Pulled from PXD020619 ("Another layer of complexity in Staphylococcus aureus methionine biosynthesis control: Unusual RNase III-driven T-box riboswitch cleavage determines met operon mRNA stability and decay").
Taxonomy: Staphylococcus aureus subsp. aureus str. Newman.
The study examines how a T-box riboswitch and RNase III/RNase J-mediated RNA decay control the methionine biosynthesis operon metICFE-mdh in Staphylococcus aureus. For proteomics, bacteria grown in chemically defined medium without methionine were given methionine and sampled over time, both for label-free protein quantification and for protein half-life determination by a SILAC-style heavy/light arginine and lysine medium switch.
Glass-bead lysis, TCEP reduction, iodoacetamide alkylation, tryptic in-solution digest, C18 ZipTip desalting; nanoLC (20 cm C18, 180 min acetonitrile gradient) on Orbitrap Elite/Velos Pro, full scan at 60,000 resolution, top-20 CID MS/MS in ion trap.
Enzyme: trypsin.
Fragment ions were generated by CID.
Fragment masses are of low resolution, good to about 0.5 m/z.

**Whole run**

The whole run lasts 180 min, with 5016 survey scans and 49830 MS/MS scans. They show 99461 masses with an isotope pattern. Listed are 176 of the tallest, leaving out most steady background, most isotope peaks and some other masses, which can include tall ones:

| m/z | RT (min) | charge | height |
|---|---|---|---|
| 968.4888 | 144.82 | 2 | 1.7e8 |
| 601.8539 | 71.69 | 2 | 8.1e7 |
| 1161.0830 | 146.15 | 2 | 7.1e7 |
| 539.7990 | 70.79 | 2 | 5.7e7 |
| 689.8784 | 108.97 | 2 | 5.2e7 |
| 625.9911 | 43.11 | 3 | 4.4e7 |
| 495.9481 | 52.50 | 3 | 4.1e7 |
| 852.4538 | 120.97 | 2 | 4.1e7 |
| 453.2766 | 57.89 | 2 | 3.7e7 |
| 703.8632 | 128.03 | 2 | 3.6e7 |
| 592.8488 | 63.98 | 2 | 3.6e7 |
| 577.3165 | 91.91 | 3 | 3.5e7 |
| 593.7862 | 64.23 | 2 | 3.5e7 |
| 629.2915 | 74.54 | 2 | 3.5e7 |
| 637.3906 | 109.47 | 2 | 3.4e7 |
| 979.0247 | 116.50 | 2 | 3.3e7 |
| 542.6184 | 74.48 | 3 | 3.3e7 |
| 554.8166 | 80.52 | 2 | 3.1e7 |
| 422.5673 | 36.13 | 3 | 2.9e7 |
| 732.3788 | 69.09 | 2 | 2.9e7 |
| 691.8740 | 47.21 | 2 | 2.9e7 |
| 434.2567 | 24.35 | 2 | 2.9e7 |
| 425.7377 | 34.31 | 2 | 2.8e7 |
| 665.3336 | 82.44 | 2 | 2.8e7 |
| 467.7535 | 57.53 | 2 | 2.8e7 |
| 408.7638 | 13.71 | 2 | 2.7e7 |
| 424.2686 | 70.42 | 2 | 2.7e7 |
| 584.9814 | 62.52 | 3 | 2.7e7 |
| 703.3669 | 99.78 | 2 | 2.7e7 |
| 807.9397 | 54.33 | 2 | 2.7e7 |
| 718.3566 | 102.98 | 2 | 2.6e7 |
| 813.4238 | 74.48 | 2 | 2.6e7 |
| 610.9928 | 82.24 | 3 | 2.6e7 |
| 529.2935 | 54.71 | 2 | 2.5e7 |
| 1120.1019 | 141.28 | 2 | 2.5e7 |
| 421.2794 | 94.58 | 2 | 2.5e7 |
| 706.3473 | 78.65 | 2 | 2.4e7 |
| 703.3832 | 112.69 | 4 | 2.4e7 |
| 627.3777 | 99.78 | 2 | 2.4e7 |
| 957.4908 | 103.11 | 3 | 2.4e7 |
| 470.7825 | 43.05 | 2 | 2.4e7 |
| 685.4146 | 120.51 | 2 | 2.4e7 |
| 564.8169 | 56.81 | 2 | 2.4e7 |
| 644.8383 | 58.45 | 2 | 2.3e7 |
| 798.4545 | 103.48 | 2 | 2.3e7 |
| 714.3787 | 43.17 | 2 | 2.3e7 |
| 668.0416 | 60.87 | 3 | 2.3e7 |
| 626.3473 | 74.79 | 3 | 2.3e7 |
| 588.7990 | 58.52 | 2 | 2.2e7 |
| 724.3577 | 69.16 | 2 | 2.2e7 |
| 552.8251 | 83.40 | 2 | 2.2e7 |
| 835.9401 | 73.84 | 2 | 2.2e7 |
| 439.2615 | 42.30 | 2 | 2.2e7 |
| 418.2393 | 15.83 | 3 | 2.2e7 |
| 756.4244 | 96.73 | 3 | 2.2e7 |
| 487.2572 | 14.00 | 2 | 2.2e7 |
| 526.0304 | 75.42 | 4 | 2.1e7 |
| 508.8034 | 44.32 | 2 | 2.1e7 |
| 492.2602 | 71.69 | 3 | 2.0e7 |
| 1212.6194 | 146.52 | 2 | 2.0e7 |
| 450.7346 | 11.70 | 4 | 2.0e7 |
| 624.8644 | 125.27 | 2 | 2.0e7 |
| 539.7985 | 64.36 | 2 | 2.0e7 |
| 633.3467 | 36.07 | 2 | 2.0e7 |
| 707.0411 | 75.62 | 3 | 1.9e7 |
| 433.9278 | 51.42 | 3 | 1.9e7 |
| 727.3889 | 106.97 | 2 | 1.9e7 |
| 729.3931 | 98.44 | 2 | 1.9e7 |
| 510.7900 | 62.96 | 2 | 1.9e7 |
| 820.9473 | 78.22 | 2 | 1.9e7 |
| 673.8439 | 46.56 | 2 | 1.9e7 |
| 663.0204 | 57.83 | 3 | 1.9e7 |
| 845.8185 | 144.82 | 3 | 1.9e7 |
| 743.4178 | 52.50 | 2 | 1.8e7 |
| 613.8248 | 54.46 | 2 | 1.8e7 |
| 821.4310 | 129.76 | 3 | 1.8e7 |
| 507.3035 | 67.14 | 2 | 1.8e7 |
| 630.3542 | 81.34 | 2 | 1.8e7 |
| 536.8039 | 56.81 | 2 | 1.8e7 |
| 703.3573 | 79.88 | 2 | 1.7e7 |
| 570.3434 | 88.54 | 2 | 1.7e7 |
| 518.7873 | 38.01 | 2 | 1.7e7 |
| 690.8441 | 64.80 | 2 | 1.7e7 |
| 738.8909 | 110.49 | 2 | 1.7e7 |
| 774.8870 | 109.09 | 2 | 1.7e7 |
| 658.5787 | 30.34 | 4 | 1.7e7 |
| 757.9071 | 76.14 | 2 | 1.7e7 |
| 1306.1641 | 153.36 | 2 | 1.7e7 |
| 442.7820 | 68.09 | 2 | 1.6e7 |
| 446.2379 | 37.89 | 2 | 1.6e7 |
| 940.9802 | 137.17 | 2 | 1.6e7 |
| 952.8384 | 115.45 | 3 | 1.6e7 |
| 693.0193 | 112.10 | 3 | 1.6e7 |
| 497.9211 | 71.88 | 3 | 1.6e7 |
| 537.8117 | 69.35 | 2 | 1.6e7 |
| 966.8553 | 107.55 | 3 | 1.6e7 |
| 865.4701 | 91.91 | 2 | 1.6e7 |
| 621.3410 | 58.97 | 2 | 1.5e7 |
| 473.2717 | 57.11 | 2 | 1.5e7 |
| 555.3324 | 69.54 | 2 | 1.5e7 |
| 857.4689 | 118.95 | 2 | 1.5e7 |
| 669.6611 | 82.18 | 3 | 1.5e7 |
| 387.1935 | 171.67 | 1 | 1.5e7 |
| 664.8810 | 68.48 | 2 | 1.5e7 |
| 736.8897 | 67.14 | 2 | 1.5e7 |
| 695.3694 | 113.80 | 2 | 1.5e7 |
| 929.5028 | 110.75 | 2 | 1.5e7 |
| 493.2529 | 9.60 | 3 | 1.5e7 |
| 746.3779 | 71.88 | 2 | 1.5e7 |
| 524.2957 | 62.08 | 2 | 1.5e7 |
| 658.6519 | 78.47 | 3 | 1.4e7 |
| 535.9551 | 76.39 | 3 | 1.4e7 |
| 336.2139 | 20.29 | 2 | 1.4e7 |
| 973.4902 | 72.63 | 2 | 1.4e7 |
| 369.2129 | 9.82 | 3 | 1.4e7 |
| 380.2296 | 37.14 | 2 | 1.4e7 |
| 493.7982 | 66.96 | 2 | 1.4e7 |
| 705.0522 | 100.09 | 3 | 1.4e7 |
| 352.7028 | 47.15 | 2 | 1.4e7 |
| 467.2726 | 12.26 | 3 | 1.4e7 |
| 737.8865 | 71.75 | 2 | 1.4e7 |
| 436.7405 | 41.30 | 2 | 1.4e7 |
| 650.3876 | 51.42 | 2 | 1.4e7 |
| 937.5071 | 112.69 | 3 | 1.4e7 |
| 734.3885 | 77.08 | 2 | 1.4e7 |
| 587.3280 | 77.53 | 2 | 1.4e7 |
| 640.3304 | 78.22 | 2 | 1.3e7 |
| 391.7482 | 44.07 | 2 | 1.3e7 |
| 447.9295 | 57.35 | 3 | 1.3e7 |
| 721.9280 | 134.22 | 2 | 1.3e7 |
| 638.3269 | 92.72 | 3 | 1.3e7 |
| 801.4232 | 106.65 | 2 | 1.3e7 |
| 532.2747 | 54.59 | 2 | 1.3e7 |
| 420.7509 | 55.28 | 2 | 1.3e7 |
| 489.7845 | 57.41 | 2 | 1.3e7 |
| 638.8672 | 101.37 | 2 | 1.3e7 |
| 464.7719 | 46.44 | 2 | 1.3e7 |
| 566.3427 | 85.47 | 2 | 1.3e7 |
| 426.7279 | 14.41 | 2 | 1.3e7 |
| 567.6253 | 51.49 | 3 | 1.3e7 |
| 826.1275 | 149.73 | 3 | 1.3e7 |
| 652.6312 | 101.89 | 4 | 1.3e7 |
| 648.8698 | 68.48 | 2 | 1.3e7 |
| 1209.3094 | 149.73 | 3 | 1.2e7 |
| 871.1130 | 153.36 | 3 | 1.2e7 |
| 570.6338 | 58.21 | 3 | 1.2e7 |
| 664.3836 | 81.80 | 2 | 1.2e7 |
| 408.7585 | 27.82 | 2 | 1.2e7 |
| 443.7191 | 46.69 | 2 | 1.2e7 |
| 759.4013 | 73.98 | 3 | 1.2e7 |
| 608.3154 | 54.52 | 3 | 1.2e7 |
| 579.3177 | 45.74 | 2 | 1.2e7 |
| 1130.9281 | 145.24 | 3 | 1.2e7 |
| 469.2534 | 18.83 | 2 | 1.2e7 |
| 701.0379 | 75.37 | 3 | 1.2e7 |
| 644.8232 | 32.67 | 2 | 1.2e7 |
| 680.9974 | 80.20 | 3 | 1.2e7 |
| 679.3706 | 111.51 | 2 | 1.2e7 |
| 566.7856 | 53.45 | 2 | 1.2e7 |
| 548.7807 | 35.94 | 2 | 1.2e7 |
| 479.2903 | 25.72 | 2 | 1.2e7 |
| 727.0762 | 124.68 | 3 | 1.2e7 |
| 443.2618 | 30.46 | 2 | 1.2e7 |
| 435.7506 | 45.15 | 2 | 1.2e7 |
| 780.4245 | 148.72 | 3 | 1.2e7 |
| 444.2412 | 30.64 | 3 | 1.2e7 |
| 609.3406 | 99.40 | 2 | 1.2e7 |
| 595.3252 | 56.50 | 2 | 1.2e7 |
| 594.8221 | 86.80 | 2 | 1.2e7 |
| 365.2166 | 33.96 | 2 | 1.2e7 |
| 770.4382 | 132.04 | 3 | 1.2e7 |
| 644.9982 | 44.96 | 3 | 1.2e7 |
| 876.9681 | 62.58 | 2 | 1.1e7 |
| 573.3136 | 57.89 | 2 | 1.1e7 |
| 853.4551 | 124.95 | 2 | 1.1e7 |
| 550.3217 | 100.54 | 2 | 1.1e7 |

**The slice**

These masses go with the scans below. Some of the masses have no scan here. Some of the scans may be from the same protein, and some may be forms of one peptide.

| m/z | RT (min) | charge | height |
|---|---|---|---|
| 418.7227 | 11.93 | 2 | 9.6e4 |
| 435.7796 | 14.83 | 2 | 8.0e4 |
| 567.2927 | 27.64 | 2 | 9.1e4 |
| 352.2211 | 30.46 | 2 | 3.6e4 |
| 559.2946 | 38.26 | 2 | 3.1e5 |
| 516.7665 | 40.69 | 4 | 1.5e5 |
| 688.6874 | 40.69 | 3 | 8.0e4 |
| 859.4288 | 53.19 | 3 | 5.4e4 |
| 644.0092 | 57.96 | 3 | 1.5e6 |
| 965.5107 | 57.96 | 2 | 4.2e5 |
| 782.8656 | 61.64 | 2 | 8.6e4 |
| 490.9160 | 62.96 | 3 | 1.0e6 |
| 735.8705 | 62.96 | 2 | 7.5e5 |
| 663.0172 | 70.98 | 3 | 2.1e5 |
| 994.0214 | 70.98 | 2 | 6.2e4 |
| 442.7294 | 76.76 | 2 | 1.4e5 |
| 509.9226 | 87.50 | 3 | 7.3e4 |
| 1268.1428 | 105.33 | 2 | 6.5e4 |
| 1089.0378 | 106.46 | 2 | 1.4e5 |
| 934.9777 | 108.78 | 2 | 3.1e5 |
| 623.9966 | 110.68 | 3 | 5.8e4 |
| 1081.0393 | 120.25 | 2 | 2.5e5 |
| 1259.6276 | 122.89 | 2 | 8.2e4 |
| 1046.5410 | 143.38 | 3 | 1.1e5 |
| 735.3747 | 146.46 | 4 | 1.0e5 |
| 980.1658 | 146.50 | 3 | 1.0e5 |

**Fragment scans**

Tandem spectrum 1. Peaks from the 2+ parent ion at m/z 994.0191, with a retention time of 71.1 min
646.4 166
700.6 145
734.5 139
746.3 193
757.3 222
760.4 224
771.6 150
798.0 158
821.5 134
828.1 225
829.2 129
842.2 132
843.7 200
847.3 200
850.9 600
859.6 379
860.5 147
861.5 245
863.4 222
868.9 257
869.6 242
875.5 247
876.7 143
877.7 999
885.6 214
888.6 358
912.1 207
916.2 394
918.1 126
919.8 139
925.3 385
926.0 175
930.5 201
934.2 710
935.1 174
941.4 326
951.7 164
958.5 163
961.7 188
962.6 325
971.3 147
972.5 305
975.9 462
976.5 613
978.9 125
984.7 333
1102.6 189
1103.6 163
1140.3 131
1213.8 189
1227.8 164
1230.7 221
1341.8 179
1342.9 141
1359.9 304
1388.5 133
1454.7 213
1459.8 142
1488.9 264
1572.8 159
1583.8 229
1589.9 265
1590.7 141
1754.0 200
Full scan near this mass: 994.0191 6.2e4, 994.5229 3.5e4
Peak identities:
646.4  y6
757.3  b6
760.4  y7
859.6  y15(2+)
877.7  b15(2+)
885.6  b7
888.6  y8
916.2  y16(2+)
984.7  b8
1102.6  y10
1103.6  y10 iso1
1213.8  y11-NH3
1227.8  b10
1230.7  y11
1341.8  b11
1342.9  b11 iso1
1359.9  y12
1454.7  b12
1488.9  y13
1572.8  y14-NH3
1583.8  b13
1589.9  y14
1754.0  b15
Candidate peptides: {"[Carbamidomethyl]-VLQTEEQVDKNIEGISK": 0.85}
Protein: Tyrosine--tRNA ligase (tyrS, A6QHR2)

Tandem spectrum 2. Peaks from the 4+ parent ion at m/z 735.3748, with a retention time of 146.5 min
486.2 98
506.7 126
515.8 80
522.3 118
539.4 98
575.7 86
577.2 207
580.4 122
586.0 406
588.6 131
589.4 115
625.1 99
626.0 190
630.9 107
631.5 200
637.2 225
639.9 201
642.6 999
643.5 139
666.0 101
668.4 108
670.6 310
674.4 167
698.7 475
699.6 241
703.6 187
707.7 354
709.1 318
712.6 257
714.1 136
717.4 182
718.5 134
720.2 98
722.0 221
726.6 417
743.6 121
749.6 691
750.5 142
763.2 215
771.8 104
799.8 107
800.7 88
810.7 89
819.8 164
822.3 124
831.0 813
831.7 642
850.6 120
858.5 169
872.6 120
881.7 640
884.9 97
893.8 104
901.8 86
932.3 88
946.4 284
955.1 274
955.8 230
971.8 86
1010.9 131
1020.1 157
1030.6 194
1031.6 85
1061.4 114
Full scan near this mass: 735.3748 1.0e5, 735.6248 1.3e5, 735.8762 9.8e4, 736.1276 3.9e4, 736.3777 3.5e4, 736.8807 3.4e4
Peak identities:
539.4  y4
586.0  y10(2+)
637.2  b6 or y16(3+)
639.9  b11(2+)
642.6  y11(2+)
698.7  y12(2+)
743.6  y6
749.6  y13(2+)
771.8  b13(2+)
831.0  y14(2+)
858.5  y7
881.7  y15(2+)
955.1  y16(2+)
Candidate peptides: {"LEHGISYTEFTYTILQAIDFGHLNR": 0.99}
Protein: Tyrosine--tRNA ligase (tyrS, A6QHR2)

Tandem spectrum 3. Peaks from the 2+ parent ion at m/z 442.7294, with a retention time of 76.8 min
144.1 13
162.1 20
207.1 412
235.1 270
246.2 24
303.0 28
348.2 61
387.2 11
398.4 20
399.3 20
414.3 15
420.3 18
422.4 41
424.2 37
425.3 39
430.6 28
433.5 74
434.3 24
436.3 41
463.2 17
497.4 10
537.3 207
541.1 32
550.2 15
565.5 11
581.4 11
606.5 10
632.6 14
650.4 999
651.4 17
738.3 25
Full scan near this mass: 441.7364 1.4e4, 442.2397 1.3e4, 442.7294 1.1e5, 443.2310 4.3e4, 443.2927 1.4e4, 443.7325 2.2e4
Peak identities:
207.1  a2
235.1  b2
348.2  b3
422.4  y3
463.2  b4
537.3  y4
650.4  y5
651.4  y5 iso1
738.3  b6
Candidate peptides: {"SFLDFQK": 0.99}
Protein: Protein-disulfide isomerase (dsbA, A0A0H3KAA7)

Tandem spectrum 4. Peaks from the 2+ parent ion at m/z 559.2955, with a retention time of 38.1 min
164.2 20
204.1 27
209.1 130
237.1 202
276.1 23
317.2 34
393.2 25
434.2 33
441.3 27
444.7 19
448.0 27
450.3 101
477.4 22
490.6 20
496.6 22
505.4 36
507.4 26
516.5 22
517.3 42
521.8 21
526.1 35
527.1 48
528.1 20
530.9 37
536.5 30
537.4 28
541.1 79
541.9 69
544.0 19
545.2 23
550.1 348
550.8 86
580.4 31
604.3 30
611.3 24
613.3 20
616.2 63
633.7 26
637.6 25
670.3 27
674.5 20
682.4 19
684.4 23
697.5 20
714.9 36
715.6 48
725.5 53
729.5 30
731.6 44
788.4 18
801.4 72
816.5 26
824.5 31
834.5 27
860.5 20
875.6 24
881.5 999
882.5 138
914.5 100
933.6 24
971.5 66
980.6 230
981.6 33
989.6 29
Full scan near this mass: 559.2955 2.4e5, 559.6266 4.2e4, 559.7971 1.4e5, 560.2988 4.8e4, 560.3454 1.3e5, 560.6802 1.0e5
Peak identities:
204.1  y2
209.1  a2
237.1  b2
276.1  b3-H2O
317.2  y3
393.2  b4
507.4  b5
550.1  precursor-H2O(2+)
611.3  y5
670.3  b6
801.4  b7
824.5  y7
881.5  y8
882.5  y8 iso1
914.5  b8
971.5  b9
980.6  y9
981.6  y9 iso1
Candidate peptides: {"HVGVNYMLGK": 0.99}
Protein: Tyrosine--tRNA ligase (tyrS, A6QHR2)

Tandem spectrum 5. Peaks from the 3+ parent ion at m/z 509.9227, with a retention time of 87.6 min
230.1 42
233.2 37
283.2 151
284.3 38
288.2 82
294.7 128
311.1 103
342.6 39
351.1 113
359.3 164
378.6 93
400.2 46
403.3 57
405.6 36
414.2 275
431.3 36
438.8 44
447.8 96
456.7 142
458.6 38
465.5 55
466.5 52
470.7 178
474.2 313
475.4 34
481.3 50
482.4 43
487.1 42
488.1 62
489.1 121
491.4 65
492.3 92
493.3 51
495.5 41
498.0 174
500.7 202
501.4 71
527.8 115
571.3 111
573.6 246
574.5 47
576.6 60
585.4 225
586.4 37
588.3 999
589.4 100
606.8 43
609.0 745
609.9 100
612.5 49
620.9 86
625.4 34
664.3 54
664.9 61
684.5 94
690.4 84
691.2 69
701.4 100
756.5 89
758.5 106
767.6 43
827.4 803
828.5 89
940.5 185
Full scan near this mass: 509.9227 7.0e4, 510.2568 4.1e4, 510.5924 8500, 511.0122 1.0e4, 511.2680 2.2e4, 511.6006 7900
Peak identities:
288.2  y2
294.7  y5(2+)
351.1  y6(2+)
359.3  y3
414.2  b7(2+)
470.7  b8(2+)
474.2  y4
475.4  y4 iso1
527.8  b9(2+)
571.3  y5-NH3
585.4  b10(2+)
588.3  y5
589.4  y5 iso1
620.9  b11(2+)
701.4  y6
756.5  b6
827.4  b7
828.5  b7 iso1
940.5  b8
Candidate peptides: {"[Carbamidomethyl]-FIHGEDALNDAIR": 0.35, "FIH[Carbamidomethyl]GEDALNDAIR": 0.25, "FIHGED[Carbamidomethyl]ALNDAIR": 0.10, "FIHGE[Carbamidomethyl]DALNDAIR": 0.05}
Protein: Tyrosine--tRNA ligase (tyrS, A6QHR2), if the peptide is right

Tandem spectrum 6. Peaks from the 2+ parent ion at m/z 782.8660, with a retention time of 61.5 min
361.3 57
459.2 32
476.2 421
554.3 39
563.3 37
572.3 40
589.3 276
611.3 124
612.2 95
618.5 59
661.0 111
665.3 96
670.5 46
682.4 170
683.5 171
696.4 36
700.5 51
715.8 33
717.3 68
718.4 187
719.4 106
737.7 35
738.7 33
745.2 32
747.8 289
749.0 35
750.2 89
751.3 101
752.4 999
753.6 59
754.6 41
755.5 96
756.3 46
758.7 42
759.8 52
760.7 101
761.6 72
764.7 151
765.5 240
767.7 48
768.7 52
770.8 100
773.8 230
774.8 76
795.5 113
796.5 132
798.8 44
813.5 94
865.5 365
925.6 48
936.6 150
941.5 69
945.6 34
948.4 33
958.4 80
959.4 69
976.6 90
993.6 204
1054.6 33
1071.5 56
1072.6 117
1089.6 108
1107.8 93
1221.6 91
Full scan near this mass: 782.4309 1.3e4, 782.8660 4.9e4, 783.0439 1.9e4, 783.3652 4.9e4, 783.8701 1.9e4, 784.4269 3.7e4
Peak identities:
361.3  y3
459.2  y4-NH3
476.2  y4
554.3  b5-H2O
589.3  y5
611.3  b6-H2O
661.0  y12(2+)
700.5  b7
718.4  y13(2+)
752.4  y6
753.6  y6 iso1
773.8  precursor-H2O(2+)
795.5  b8-H2O
796.5  b8-NH3
813.5  b8
865.5  y7
936.6  y8
958.4  b9-H2O
976.6  b9 or y9-NH3
993.6  y9
1071.5  b10-H2O
1089.6  b10
1221.6  y11
Candidate peptides: {"EDVNNGAIYIN[Deamidated]GER": 0.98}
Protein: Tyrosine--tRNA ligase (tyrS, A6QHR2)

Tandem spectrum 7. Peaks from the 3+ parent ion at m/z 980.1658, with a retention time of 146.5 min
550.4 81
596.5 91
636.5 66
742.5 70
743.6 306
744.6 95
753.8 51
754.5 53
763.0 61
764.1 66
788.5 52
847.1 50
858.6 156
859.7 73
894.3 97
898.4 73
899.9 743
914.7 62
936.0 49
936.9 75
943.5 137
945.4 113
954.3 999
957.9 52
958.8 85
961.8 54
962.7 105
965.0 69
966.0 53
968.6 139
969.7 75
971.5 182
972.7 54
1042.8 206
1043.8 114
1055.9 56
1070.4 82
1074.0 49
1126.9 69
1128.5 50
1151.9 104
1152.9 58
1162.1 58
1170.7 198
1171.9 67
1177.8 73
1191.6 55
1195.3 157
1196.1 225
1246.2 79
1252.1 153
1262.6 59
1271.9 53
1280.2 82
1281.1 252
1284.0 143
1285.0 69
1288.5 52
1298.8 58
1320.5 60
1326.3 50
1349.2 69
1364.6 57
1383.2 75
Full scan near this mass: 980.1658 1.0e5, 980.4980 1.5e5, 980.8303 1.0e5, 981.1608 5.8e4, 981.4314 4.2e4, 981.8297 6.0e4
Peak identities:
550.4  b5
596.5  y5
743.6  y6
744.6  y6 iso1
858.6  y7
859.7  y7 iso1
899.9  y23(3+)
971.5  y8
972.7  y8 iso1
1042.8  y9
1043.8  y9 iso1
1070.4  y18(2+)
1151.9  y19(2+)
1170.7  y10
1177.8  b10
1195.3  y20(2+)
1252.1  y21(2+)
1280.2  y22(2+)
1284.0  y11
1285.0  y11 iso1
Candidate peptides: {"LEHGISYTEFTYTILQAIDFGHLNR": 0.99}
Protein: Tyrosine--tRNA ligase (tyrS, A6QHR2)

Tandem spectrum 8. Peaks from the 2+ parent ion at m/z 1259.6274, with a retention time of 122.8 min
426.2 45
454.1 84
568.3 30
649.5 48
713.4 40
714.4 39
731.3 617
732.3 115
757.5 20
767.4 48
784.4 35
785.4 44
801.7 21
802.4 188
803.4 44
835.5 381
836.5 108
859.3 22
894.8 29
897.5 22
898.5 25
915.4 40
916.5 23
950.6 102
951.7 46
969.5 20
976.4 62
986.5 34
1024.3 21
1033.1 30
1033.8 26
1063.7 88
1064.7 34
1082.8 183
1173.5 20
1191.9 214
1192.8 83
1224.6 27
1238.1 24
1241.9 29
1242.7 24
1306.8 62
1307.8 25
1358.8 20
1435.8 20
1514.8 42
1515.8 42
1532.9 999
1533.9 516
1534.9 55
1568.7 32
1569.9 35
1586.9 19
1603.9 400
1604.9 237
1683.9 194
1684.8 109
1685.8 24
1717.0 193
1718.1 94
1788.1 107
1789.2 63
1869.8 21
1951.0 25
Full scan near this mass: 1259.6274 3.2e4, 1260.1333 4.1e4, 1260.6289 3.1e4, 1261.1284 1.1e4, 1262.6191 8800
Peak identities:
454.1  b4
568.3  b5
649.5  y5
713.4  b6-H2O
731.3  b6
732.3  b6 iso1
784.4  b7-H2O
785.4  b7-NH3
802.4  b7
803.4  b7 iso1
835.5  y7
836.5  y7 iso1
894.8  y16(2+)
897.5  b8-H2O
898.5  b8-NH3
915.4  b8
916.5  b8 iso1
950.6  y8
951.7  y8 iso1
969.5  b9-NH3
986.5  b9
1033.1  y18(2+)
1063.7  y9
1064.7  y9 iso1
1082.8  y19(2+)
1191.9  y10
1192.8  y10 iso1
1306.8  y11
1307.8  y11 iso1
1435.8  y12
1514.8  y13-H2O
1515.8  y13-NH3
1532.9  y13
1533.9  y13 iso1
1568.7  b14
1569.9  b14 iso1
1586.9  y14-NH3
1603.9  y14
1604.9  y14 iso1
1683.9  b15
1684.8  b15 iso1
1717.0  y15
1718.1  y15 iso1
1788.1  y16
1789.2  y16 iso1
1869.8  b17
1951.0  y17
Candidate peptides: {"[Gln->pyro-Glu]-QQDVNYALAPEDKIDGEFTIIR": 0.99}
Protein: Tyrosine--tRNA ligase (tyrS, A6QHR2)

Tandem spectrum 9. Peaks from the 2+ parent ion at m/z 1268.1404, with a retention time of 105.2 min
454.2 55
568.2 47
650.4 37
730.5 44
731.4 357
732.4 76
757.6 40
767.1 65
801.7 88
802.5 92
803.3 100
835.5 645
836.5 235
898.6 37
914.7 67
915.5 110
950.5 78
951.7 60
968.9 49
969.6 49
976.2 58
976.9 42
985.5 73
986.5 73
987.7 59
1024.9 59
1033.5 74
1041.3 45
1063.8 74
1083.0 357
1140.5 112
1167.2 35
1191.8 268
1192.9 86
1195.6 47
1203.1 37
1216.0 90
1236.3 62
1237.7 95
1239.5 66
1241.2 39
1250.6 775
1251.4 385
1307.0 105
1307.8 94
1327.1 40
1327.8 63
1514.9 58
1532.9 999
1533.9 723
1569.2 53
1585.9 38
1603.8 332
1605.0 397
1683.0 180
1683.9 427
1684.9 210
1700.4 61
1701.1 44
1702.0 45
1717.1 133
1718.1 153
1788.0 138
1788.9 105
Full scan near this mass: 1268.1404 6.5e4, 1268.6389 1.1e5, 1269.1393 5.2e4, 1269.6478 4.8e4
Compared with scan 8, the neutral mass is about 17.03 Da heavier. Shared peaks include scan 8's y9, y10, y11, y13, y14, y15, y16 and y19(2+). Shifted by that mass: that scan's b15 to 1701.1.
Peak identities:
454.2  b4-NH3
568.2  b5-NH3
730.5  b6-H2O
731.4  b6-NH3
732.4  b6-NH3 iso1
767.1  y13(2+)
802.5  b7-NH3
835.5  y7
836.5  y7 iso1
914.7  b8-H2O
915.5  b8-NH3
950.5  y8
951.7  y8 iso1
976.2  y17(2+)
985.5  b9-H2O
986.5  b9-NH3
987.7  b9-NH3 iso1
1063.8  y9
1083.0  y19(2+)
1140.5  y20(2+)
1191.8  y10
1192.9  y10 iso1
1307.0  y11
1307.8  y11 iso1
1327.8  b12-NH3
1514.9  y13-H2O
1532.9  y13
1533.9  y13 iso1
1603.8  y14
1605.0  y14 iso1
1683.0  b15-H2O
1683.9  b15-NH3
1684.9  b15-NH3 iso1
1701.1  b15
1702.0  b15 iso1
1717.1  y15
1718.1  y15 iso1
1788.0  y16
1788.9  y16 iso1
Candidate peptides: {"QQDVNYALAPEDKIDGEFTIIR": 0.99}
Protein: Tyrosine--tRNA ligase (tyrS, A6QHR2)

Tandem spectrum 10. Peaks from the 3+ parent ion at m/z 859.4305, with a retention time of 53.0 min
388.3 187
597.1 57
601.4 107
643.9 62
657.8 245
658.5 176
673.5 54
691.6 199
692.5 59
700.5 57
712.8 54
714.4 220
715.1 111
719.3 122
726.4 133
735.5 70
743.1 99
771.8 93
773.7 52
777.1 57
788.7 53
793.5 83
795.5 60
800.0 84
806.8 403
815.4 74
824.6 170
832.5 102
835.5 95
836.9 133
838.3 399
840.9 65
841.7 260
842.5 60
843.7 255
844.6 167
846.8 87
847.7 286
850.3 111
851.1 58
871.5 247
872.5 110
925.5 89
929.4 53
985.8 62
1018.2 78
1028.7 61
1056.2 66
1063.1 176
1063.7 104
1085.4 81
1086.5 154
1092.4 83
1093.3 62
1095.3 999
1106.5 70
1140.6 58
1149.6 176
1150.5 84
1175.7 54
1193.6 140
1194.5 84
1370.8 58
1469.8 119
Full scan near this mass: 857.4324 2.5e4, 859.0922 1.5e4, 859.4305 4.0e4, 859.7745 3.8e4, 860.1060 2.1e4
Peak identities:
388.3  y4
601.4  b10(2+)
657.8  b11(2+)
714.4  b12(2+)
719.3  b6-NH3
743.1  b13(2+)
771.8  b14(2+)
800.0  b15(2+)
841.7  b16-H2O(2+)
850.3  b16(2+)
1018.2  y21(2+)
1028.7  b20-H2O(2+)
1092.4  y12
1093.3  y12 iso1
1095.3  b21(2+)
1149.6  y13
1150.5  y13 iso1
Candidate peptides: {"FQEHGHRPIVLIGGGTGM[Oxidation]IGDPSGK": 0.90}
Protein: Tyrosine--tRNA ligase (tyrS, A6QHR2)

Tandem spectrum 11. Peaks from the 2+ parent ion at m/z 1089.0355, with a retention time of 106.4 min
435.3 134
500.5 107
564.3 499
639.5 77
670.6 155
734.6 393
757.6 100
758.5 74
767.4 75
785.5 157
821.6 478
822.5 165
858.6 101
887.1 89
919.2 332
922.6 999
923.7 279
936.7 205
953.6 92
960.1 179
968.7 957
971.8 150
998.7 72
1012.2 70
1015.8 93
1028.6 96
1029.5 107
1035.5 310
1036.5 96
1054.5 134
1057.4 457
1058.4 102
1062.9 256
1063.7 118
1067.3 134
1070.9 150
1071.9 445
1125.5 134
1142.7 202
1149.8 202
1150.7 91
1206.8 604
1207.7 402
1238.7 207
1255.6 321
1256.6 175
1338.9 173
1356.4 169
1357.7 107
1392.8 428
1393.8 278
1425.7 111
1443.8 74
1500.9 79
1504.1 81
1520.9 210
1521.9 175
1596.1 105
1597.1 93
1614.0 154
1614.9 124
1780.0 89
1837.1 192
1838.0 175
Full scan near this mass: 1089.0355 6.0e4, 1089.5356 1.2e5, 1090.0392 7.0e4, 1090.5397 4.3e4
Peak identities:
435.3  y3
564.3  y4
639.5  b7-H2O
734.6  y6
757.6  a8
767.4  b8-H2O
785.5  b8
821.6  y7
822.5  y7 iso1
919.2  y17(2+)
922.6  y8
923.7  y8 iso1
953.6  b9-H2O
968.7  y18(2+)
1028.6  b10
1035.5  y9
1036.5  y9 iso1
1125.5  b11-NH3
1142.7  b11
1149.8  y10
1150.7  y10 iso1
1206.8  y11
1207.7  y11 iso1
1238.7  b12-NH3
1255.6  b12
1256.6  b12 iso1
1392.8  y12
1393.8  y12 iso1
1443.8  b14
1500.9  b15
1520.9  y13
1521.9  y13 iso1
1614.0  b16
1614.9  b16 iso1
1780.0  y16
1837.1  y17
1838.0  y17 iso1
Candidate peptides: {"IQVGGSDQWGNITSGIELM[Oxidation]R": 0.99}
Protein: Tyrosine--tRNA ligase (tyrS, A6QHR2)

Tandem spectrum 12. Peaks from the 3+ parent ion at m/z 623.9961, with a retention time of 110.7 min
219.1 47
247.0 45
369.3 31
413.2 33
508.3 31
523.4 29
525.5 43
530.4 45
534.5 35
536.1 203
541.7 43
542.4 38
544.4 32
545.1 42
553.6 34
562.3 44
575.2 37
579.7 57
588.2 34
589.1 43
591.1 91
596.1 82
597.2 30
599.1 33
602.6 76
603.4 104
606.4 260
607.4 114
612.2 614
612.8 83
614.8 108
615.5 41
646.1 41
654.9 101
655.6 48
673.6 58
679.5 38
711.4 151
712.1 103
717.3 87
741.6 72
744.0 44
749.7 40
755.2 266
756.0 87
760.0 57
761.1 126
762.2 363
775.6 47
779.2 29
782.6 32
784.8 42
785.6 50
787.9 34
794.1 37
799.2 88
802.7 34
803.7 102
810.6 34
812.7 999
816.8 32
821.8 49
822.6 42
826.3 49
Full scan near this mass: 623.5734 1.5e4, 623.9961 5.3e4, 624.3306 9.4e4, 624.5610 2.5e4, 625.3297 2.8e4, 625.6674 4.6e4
Peak identities:
219.1  a2
247.0  b2
562.3  b5
591.1  y10(2+)
654.9  y11(2+)
711.4  y12(2+)
762.2  y13(2+)
812.7  y14(2+)
Candidate peptides: {"DMTTLQIQNSLEHVLK": 0.99}
Protein: Ribonuclease P protein component (rnpA, P0A0H5)

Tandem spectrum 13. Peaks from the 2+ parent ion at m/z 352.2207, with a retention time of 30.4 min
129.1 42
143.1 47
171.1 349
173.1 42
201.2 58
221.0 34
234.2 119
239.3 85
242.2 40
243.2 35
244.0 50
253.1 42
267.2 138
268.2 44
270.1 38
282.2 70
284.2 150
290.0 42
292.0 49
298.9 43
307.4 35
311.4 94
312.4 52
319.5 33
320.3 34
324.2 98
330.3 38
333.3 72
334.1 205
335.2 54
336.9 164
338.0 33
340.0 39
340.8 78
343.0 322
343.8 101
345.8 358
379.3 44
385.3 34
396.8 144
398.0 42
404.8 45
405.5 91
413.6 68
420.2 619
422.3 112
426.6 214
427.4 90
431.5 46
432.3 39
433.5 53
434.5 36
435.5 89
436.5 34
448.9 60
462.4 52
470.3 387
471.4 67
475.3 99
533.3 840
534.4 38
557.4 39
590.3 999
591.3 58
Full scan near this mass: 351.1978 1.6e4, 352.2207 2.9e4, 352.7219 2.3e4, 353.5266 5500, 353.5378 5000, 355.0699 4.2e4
Peak identities:
129.1  y1-H2O
143.1  a2
171.1  b2
234.2  y2
267.2  y5(2+)
284.2  b3
333.3  y3
343.0  precursor-H2O(2+)
420.2  y4
470.3  b5
471.4  b5 iso1
533.3  y5
534.4  y5 iso1
557.4  b6
590.3  y6
591.3  y6 iso1
Candidate peptides: {"LGISVSK": 0.99}
Protein: Ribonuclease P protein component (rnpA, P0A0H5)

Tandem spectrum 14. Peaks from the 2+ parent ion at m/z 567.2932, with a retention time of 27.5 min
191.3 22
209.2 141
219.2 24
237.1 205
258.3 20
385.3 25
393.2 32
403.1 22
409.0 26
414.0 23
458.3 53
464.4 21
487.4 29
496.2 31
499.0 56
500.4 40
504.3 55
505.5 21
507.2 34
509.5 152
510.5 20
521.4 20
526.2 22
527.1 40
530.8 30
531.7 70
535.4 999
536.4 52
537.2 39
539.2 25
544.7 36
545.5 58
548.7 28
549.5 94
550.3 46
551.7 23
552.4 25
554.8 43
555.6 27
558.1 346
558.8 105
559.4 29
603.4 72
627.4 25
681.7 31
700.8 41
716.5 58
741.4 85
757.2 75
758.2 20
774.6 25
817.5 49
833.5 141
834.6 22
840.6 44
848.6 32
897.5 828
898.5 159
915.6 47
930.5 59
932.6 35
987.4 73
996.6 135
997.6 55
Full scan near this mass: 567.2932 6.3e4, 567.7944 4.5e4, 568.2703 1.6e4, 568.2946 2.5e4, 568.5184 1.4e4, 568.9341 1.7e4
Against scan 4, this peptide measures about 16.00 Da heavier. The peaks in common include that scan's b2 and b4. Moved by the same mass: that scan's b7 to 817.5, b8 to 930.5, b9 to 987.4, y5 to 627.4, y8 to 897.5.
Peak identities:
209.2  a2
219.2  b2-H2O
237.1  b2
393.2  b4
464.4  y4
558.1  precursor-H2O(2+)
627.4  y5
741.4  y6
817.5  b7
897.5  y8
898.5  y8 iso1
930.5  b8
987.4  b9
996.6  y9
997.6  y9 iso1
Candidate peptides: {"HVGVNYM[Oxidation]LGK": 0.99}
Protein: Tyrosine--tRNA ligase (tyrS, A6QHR2)

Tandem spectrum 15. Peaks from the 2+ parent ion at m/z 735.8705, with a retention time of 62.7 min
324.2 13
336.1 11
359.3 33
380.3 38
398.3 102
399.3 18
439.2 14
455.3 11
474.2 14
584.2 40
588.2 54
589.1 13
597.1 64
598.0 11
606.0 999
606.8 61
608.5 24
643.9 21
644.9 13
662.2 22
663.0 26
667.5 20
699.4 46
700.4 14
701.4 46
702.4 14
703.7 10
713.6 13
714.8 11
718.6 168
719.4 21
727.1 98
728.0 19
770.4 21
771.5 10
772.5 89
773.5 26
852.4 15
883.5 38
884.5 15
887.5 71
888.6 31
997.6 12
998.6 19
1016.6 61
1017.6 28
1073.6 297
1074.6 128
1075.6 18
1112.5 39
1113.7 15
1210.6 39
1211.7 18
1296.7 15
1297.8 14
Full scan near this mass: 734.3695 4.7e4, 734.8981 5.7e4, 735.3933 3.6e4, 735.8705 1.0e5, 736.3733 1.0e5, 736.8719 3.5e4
Peak identities:
359.3  y3
380.3  b3-H2O
398.3  b3
399.3  b3 iso1
584.2  b5
588.2  y5
589.1  y5 iso1
606.0  y11(2+)
699.4  b6
700.4  b6 iso1
701.4  y6
702.4  y6 iso1
727.1  precursor-H2O(2+)
770.4  b7
771.5  b7 iso1
772.5  y7
773.5  y7 iso1
883.5  b8
884.5  b8 iso1
887.5  y8
888.6  y8 iso1
1016.6  y9
1017.6  y9 iso1
1073.6  y10
1074.6  y10 iso1
1112.5  b10
1210.6  y11
1211.7  y11 iso1
1296.7  b12
1297.8  b12 iso1
Candidate peptides: {"FIHGEDALNDAIR": 0.99}
Protein: Tyrosine--tRNA ligase (tyrS, A6QHR2)

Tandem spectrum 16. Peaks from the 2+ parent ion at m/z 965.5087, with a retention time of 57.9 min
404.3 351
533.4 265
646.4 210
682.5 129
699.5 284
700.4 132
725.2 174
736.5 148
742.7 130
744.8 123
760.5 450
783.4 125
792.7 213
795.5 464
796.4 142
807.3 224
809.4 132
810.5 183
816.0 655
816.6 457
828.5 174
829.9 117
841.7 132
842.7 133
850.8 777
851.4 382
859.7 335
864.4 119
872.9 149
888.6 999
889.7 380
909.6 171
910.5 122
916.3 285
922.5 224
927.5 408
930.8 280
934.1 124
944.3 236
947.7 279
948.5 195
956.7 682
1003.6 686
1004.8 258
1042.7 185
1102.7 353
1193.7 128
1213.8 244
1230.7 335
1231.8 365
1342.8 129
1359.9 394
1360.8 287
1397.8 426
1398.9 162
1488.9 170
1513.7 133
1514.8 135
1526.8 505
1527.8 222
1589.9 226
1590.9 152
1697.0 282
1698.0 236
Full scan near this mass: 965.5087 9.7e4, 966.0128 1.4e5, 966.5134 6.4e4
Against scan 1, this peptide measures about 57.02 Da lighter. Shared peaks include that scan's y8, y10, y11, y12, y13, y14, y15(2+) and y16(2+). Moved by the same mass: that scan's b6 to 700.4, b7 to 828.5, b8 to 927.5, b12 to 1397.8, b13 to 1526.8.
Peak identities:
404.3  y4
533.4  y5
646.4  y6
682.5  b6-H2O
699.5  b12(2+)
700.4  b6
760.5  y7
795.5  y14(2+)
810.5  b7-H2O
828.5  b7
859.7  y15(2+)
888.6  y8
889.7  y8 iso1
909.6  b8-H2O
916.3  y16(2+)
927.5  b8
956.7  precursor-H2O(2+)
1003.6  y9
1042.7  b9
1102.7  y10
1213.8  y11-NH3
1230.7  y11
1342.8  y12-NH3
1359.9  y12
1360.8  y12 iso1
1397.8  b12
1398.9  b12 iso1
1488.9  y13
1526.8  b13
1527.8  b13 iso1
1589.9  y14
1590.9  y14 iso1
1697.0  b15
1698.0  b15 iso1
Candidate peptides: {"VLQTEEQVDKNIEGISK": 0.99}
Protein: Tyrosine--tRNA ligase (tyrS, A6QHR2)

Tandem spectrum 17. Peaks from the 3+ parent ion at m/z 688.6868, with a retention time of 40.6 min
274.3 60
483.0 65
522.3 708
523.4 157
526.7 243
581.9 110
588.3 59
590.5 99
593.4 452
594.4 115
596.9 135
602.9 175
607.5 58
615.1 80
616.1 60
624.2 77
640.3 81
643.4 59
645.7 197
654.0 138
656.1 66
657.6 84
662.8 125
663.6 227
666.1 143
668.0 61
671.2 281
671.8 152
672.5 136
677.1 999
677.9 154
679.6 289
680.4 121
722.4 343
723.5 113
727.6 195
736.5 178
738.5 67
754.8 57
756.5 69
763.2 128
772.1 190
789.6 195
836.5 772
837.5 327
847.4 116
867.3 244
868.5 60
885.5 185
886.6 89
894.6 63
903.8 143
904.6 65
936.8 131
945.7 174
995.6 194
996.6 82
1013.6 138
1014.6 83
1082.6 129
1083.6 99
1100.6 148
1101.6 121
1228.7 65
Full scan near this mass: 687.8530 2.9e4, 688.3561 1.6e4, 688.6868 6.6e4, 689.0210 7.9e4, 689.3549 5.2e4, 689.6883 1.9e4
Peak identities:
483.0  y8(2+)
522.3  y4
523.4  y4 iso1
526.7  y13(3+) or y9(2+)
590.5  y10(2+)
593.4  y5
594.4  y5 iso1
602.9  y15(3+)
615.1  b10(2+)
643.4  b5
671.8  b11(2+)
722.4  y6
723.5  y6 iso1
727.6  b12-H2O(2+)
736.5  b12(2+)
738.5  b6-H2O
756.5  b6
772.1  b13(2+)
789.6  y13(2+)
836.5  y7
837.5  y7 iso1
847.4  y14(2+)
885.5  b7
886.6  b7 iso1
894.6  y15-H2O(2+)
903.8  y15(2+)
945.7  b16(2+)
1013.6  b8
1014.6  b8 iso1
1100.6  b9
1101.6  b9 iso1
1228.7  b10
Candidate peptides: {"EEIDRLEQSKNEAPHLR": 0.99}
Protein: Tyrosine--tRNA ligase (tyrS, A6QHR2)

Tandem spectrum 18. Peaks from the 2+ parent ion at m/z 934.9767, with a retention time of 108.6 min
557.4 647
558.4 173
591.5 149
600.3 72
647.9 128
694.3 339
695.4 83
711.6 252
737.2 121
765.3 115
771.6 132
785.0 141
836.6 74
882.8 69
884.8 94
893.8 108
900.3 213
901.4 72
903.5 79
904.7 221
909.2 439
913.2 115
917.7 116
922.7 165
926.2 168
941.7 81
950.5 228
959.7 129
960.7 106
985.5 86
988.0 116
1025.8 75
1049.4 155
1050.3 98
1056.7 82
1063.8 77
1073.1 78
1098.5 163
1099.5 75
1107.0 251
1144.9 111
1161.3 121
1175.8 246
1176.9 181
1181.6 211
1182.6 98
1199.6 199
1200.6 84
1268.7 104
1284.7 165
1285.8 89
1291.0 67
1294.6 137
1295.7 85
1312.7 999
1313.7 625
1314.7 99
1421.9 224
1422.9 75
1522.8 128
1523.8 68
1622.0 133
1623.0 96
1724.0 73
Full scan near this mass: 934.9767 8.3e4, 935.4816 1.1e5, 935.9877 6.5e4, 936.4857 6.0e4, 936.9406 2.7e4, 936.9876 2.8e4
Peak identities:
557.4  y5
558.4  y5 iso1
694.3  b6
695.4  b6 iso1
765.3  b7
771.6  y7
926.2  precursor-H2O(2+)
941.7  y9
985.5  b9
1098.5  b10
1099.5  b10 iso1
1175.8  y11
1176.9  y11 iso1
1181.6  b11-H2O
1182.6  b11-H2O iso1
1199.6  b11
1200.6  b11 iso1
1284.7  a12
1291.0  y12
1294.6  b12-H2O
1312.7  b12
1313.7  b12 iso1
1522.8  b14
1523.8  b14 iso1
1622.0  b15
1623.0  b15 iso1
Candidate peptides: {"M[Oxidation]YGQT[Dehydrated]DAYGLTIPLVTK": 0.70, "M[Oxidation]YGQTD[Dehydrated]AYGLTIPLVTK": 0.15}
Protein: Tyrosine--tRNA ligase (tyrS, A6QHR2)

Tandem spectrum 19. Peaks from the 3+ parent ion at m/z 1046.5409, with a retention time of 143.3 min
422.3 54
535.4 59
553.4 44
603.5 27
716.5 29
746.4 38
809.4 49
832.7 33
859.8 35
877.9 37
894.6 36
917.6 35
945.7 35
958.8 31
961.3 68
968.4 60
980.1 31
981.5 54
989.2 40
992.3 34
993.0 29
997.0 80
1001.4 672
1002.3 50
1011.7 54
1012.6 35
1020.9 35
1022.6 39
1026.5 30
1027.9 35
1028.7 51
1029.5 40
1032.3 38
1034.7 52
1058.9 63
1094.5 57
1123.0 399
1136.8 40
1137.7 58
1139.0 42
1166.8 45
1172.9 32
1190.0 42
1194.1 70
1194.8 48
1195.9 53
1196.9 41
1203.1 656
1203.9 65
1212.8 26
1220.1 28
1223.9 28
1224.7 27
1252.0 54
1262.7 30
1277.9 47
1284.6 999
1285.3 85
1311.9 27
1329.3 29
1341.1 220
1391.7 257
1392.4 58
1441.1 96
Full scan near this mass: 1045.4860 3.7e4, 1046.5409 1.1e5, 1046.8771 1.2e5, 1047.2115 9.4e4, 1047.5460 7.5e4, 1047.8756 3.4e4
Peak identities:
553.4  b5-H2O
746.4  y6
1001.4  y18(2+)
1022.6  b9
1123.0  y21(2+)
1137.7  b10
1166.8  y10
1203.1  y22(2+)
1284.6  y23(2+)
1341.1  y24(2+)
1391.7  y25(2+)
1441.1  y26(2+)
Candidate peptides: {"EQVTLYC[Carbamidomethyl]GADPTADSLHIGHLLPFLTLR": 0.90}
Protein: Tyrosine--tRNA ligase (tyrS, A6QHR2)

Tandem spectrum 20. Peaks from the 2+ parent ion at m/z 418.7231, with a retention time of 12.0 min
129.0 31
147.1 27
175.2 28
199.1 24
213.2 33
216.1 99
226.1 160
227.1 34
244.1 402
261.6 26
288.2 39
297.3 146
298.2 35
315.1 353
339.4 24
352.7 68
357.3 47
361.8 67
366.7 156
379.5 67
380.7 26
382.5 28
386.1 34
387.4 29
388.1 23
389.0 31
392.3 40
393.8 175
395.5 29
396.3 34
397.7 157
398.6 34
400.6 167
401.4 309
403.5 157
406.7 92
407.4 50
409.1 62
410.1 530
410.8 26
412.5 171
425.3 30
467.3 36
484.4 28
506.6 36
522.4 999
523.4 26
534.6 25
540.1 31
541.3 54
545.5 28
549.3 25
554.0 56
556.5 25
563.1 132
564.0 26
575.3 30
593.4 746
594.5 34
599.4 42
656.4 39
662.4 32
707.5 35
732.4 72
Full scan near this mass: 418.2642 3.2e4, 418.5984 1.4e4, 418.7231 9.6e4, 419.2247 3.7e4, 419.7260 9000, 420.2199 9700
Peak identities:
175.2  y1
216.1  a2
226.1  b2-H2O
244.1  b2
288.2  y2
297.3  y5(2+) or b3-H2O
315.1  b3
410.1  precursor-H2O(2+)
425.3  y3
522.4  y4
523.4  y4 iso1
549.3  b5
593.4  y5
594.5  y5 iso1
662.4  b6
Candidate peptides: {"NEAPHLR": 0.99}
Protein: Tyrosine--tRNA ligase (tyrS, A6QHR2)

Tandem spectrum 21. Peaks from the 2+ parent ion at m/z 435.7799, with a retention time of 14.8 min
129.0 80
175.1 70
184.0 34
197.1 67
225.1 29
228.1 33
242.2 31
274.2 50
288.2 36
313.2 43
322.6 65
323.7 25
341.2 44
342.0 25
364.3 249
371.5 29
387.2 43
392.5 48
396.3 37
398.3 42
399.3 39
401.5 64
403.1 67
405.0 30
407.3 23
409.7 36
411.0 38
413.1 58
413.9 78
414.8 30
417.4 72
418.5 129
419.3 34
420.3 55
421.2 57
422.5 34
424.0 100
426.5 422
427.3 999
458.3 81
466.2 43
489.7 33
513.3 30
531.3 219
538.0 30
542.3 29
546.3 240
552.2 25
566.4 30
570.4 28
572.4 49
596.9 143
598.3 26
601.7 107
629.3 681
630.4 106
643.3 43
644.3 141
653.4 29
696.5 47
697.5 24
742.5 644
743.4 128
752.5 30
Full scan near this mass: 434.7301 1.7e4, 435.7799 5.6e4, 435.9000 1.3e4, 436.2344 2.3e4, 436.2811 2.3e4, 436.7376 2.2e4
Peak identities:
175.1  y1
225.1  b2-NH3
242.2  b2
288.2  y2
387.2  y3
426.5  precursor-H2O(2+)
458.3  y4
466.2  b5-H2O
566.4  b6-NH3
572.4  y5
629.3  y6
630.4  y6 iso1
696.5  b7
697.5  b7 iso1
742.5  y7
743.4  y7 iso1
Candidate peptides: {"KLGNAVLR": 0.99}
Protein: Ribonuclease P protein component (rnpA, P0A0H5)

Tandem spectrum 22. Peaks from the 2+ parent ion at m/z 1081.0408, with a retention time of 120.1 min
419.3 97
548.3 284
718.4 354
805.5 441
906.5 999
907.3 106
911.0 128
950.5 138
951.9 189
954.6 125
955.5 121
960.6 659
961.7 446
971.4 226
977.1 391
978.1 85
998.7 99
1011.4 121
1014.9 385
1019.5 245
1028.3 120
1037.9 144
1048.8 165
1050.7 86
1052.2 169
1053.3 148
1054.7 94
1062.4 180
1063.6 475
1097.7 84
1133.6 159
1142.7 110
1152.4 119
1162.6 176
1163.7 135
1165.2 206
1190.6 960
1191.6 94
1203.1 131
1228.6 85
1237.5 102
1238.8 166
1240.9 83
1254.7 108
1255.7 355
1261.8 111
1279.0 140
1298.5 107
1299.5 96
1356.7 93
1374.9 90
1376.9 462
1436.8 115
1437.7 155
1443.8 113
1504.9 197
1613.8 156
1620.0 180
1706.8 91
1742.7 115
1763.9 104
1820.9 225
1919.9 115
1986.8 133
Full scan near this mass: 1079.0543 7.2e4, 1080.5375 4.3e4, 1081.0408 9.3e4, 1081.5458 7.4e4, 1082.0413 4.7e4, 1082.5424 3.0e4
Relative to scan 11, this peptide measures about 15.99 Da lighter. Recurring here: scan 11's b11, b12, b14 and b16. Moved by the same mass: that scan's y3 to 419.3, y4 to 548.3, y6 to 718.4, y7 to 805.5, y8 to 906.5.
Peak identities:
419.3  y3
548.3  y4
718.4  y6
805.5  y7
906.5  y8
911.0  y17(2+)
954.6  b9-NH3
960.6  y18(2+)
971.4  b9
1011.4  b10-NH3
1019.5  y9
1133.6  y10
1142.7  b11
1190.6  y11
1191.6  y11 iso1
1255.7  b12
1356.7  b13
1376.9  y12
1443.8  b14
1504.9  y13
1613.8  b16
1706.8  y15
1763.9  y16
1820.9  y17
1919.9  y18
1986.8  b19
Candidate peptides: {"IQVGGSDQWGNITSGIELMR": 0.99}
Protein: Tyrosine--tRNA ligase (tyrS, A6QHR2)

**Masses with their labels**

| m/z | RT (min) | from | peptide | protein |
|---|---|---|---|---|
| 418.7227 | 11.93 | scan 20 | NEAPHLR | tyrS |
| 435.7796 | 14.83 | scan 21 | KLGNAVLR | rnpA |
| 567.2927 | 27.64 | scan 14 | HVGVNYM[Oxidation]LGK | tyrS |
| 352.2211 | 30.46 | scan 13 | LGISVSK | rnpA |
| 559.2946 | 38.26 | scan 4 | HVGVNYMLGK | tyrS |
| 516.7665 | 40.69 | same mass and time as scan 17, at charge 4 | EEIDRLEQSKNEAPHLR | tyrS |
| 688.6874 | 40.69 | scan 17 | EEIDRLEQSKNEAPHLR | tyrS |
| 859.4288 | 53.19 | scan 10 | FQEHGHRPIVLIGGGTGM[Oxidation]IGDPSGK | tyrS |
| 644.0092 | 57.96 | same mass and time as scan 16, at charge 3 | VLQTEEQVDKNIEGISK | tyrS |
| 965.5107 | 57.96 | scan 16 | VLQTEEQVDKNIEGISK | tyrS |
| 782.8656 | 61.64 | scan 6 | EDVNNGAIYIN[Deamidated]GER | tyrS |
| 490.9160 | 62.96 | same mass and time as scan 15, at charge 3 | FIHGEDALNDAIR | tyrS |
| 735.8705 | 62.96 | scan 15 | FIHGEDALNDAIR | tyrS |
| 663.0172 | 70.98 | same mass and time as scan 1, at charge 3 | [Carbamidomethyl]-VLQTEEQVDKNIEGISK | tyrS |
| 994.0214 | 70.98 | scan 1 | [Carbamidomethyl]-VLQTEEQVDKNIEGISK | tyrS |
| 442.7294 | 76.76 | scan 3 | SFLDFQK | dsbA |
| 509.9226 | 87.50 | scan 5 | [Carbamidomethyl]-FIHGEDALNDAIR (only a guess) | tyrS, if the peptide is right |
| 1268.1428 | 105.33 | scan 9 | QQDVNYALAPEDKIDGEFTIIR | tyrS |
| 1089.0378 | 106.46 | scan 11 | IQVGGSDQWGNITSGIELM[Oxidation]R | tyrS |
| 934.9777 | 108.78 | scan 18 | M[Oxidation]YGQT[Dehydrated]DAYGLTIPLVTK (site uncertain) | tyrS |
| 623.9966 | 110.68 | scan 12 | DMTTLQIQNSLEHVLK | rnpA |
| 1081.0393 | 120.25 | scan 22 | IQVGGSDQWGNITSGIELMR | tyrS |
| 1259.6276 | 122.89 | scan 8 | [Gln->pyro-Glu]-QQDVNYALAPEDKIDGEFTIIR | tyrS |
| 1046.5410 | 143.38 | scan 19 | EQVTLYC[Carbamidomethyl]GADPTADSLHIGHLLPFLTLR | tyrS |
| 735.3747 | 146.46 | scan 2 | LEHGISYTEFTYTILQAIDFGHLNR | tyrS |
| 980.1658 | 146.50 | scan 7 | LEHGISYTEFTYTILQAIDFGHLNR | tyrS |

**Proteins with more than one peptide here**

- Scans 1, 2, 4, 6, 7, 8, 9, 10, 11, 14, 15, 16, 17, 18, 19, 20 and 22: 12 peptides of Tyrosine--tRNA ligase (tyrS, A6QHR2). These scans cover residues 31-58, 60-84, 89-105, 143-152, 159-183, 189-208, 210-226, 277-293, 306-318 and 373-408 of its 420 residues. Scan 5 may belong here too.
- Scans 12, 13 and 21: 3 peptides of Ribonuclease P protein component (rnpA, P0A0H5). These scans cover residues 45-59 and 92-107 of its 117 residues.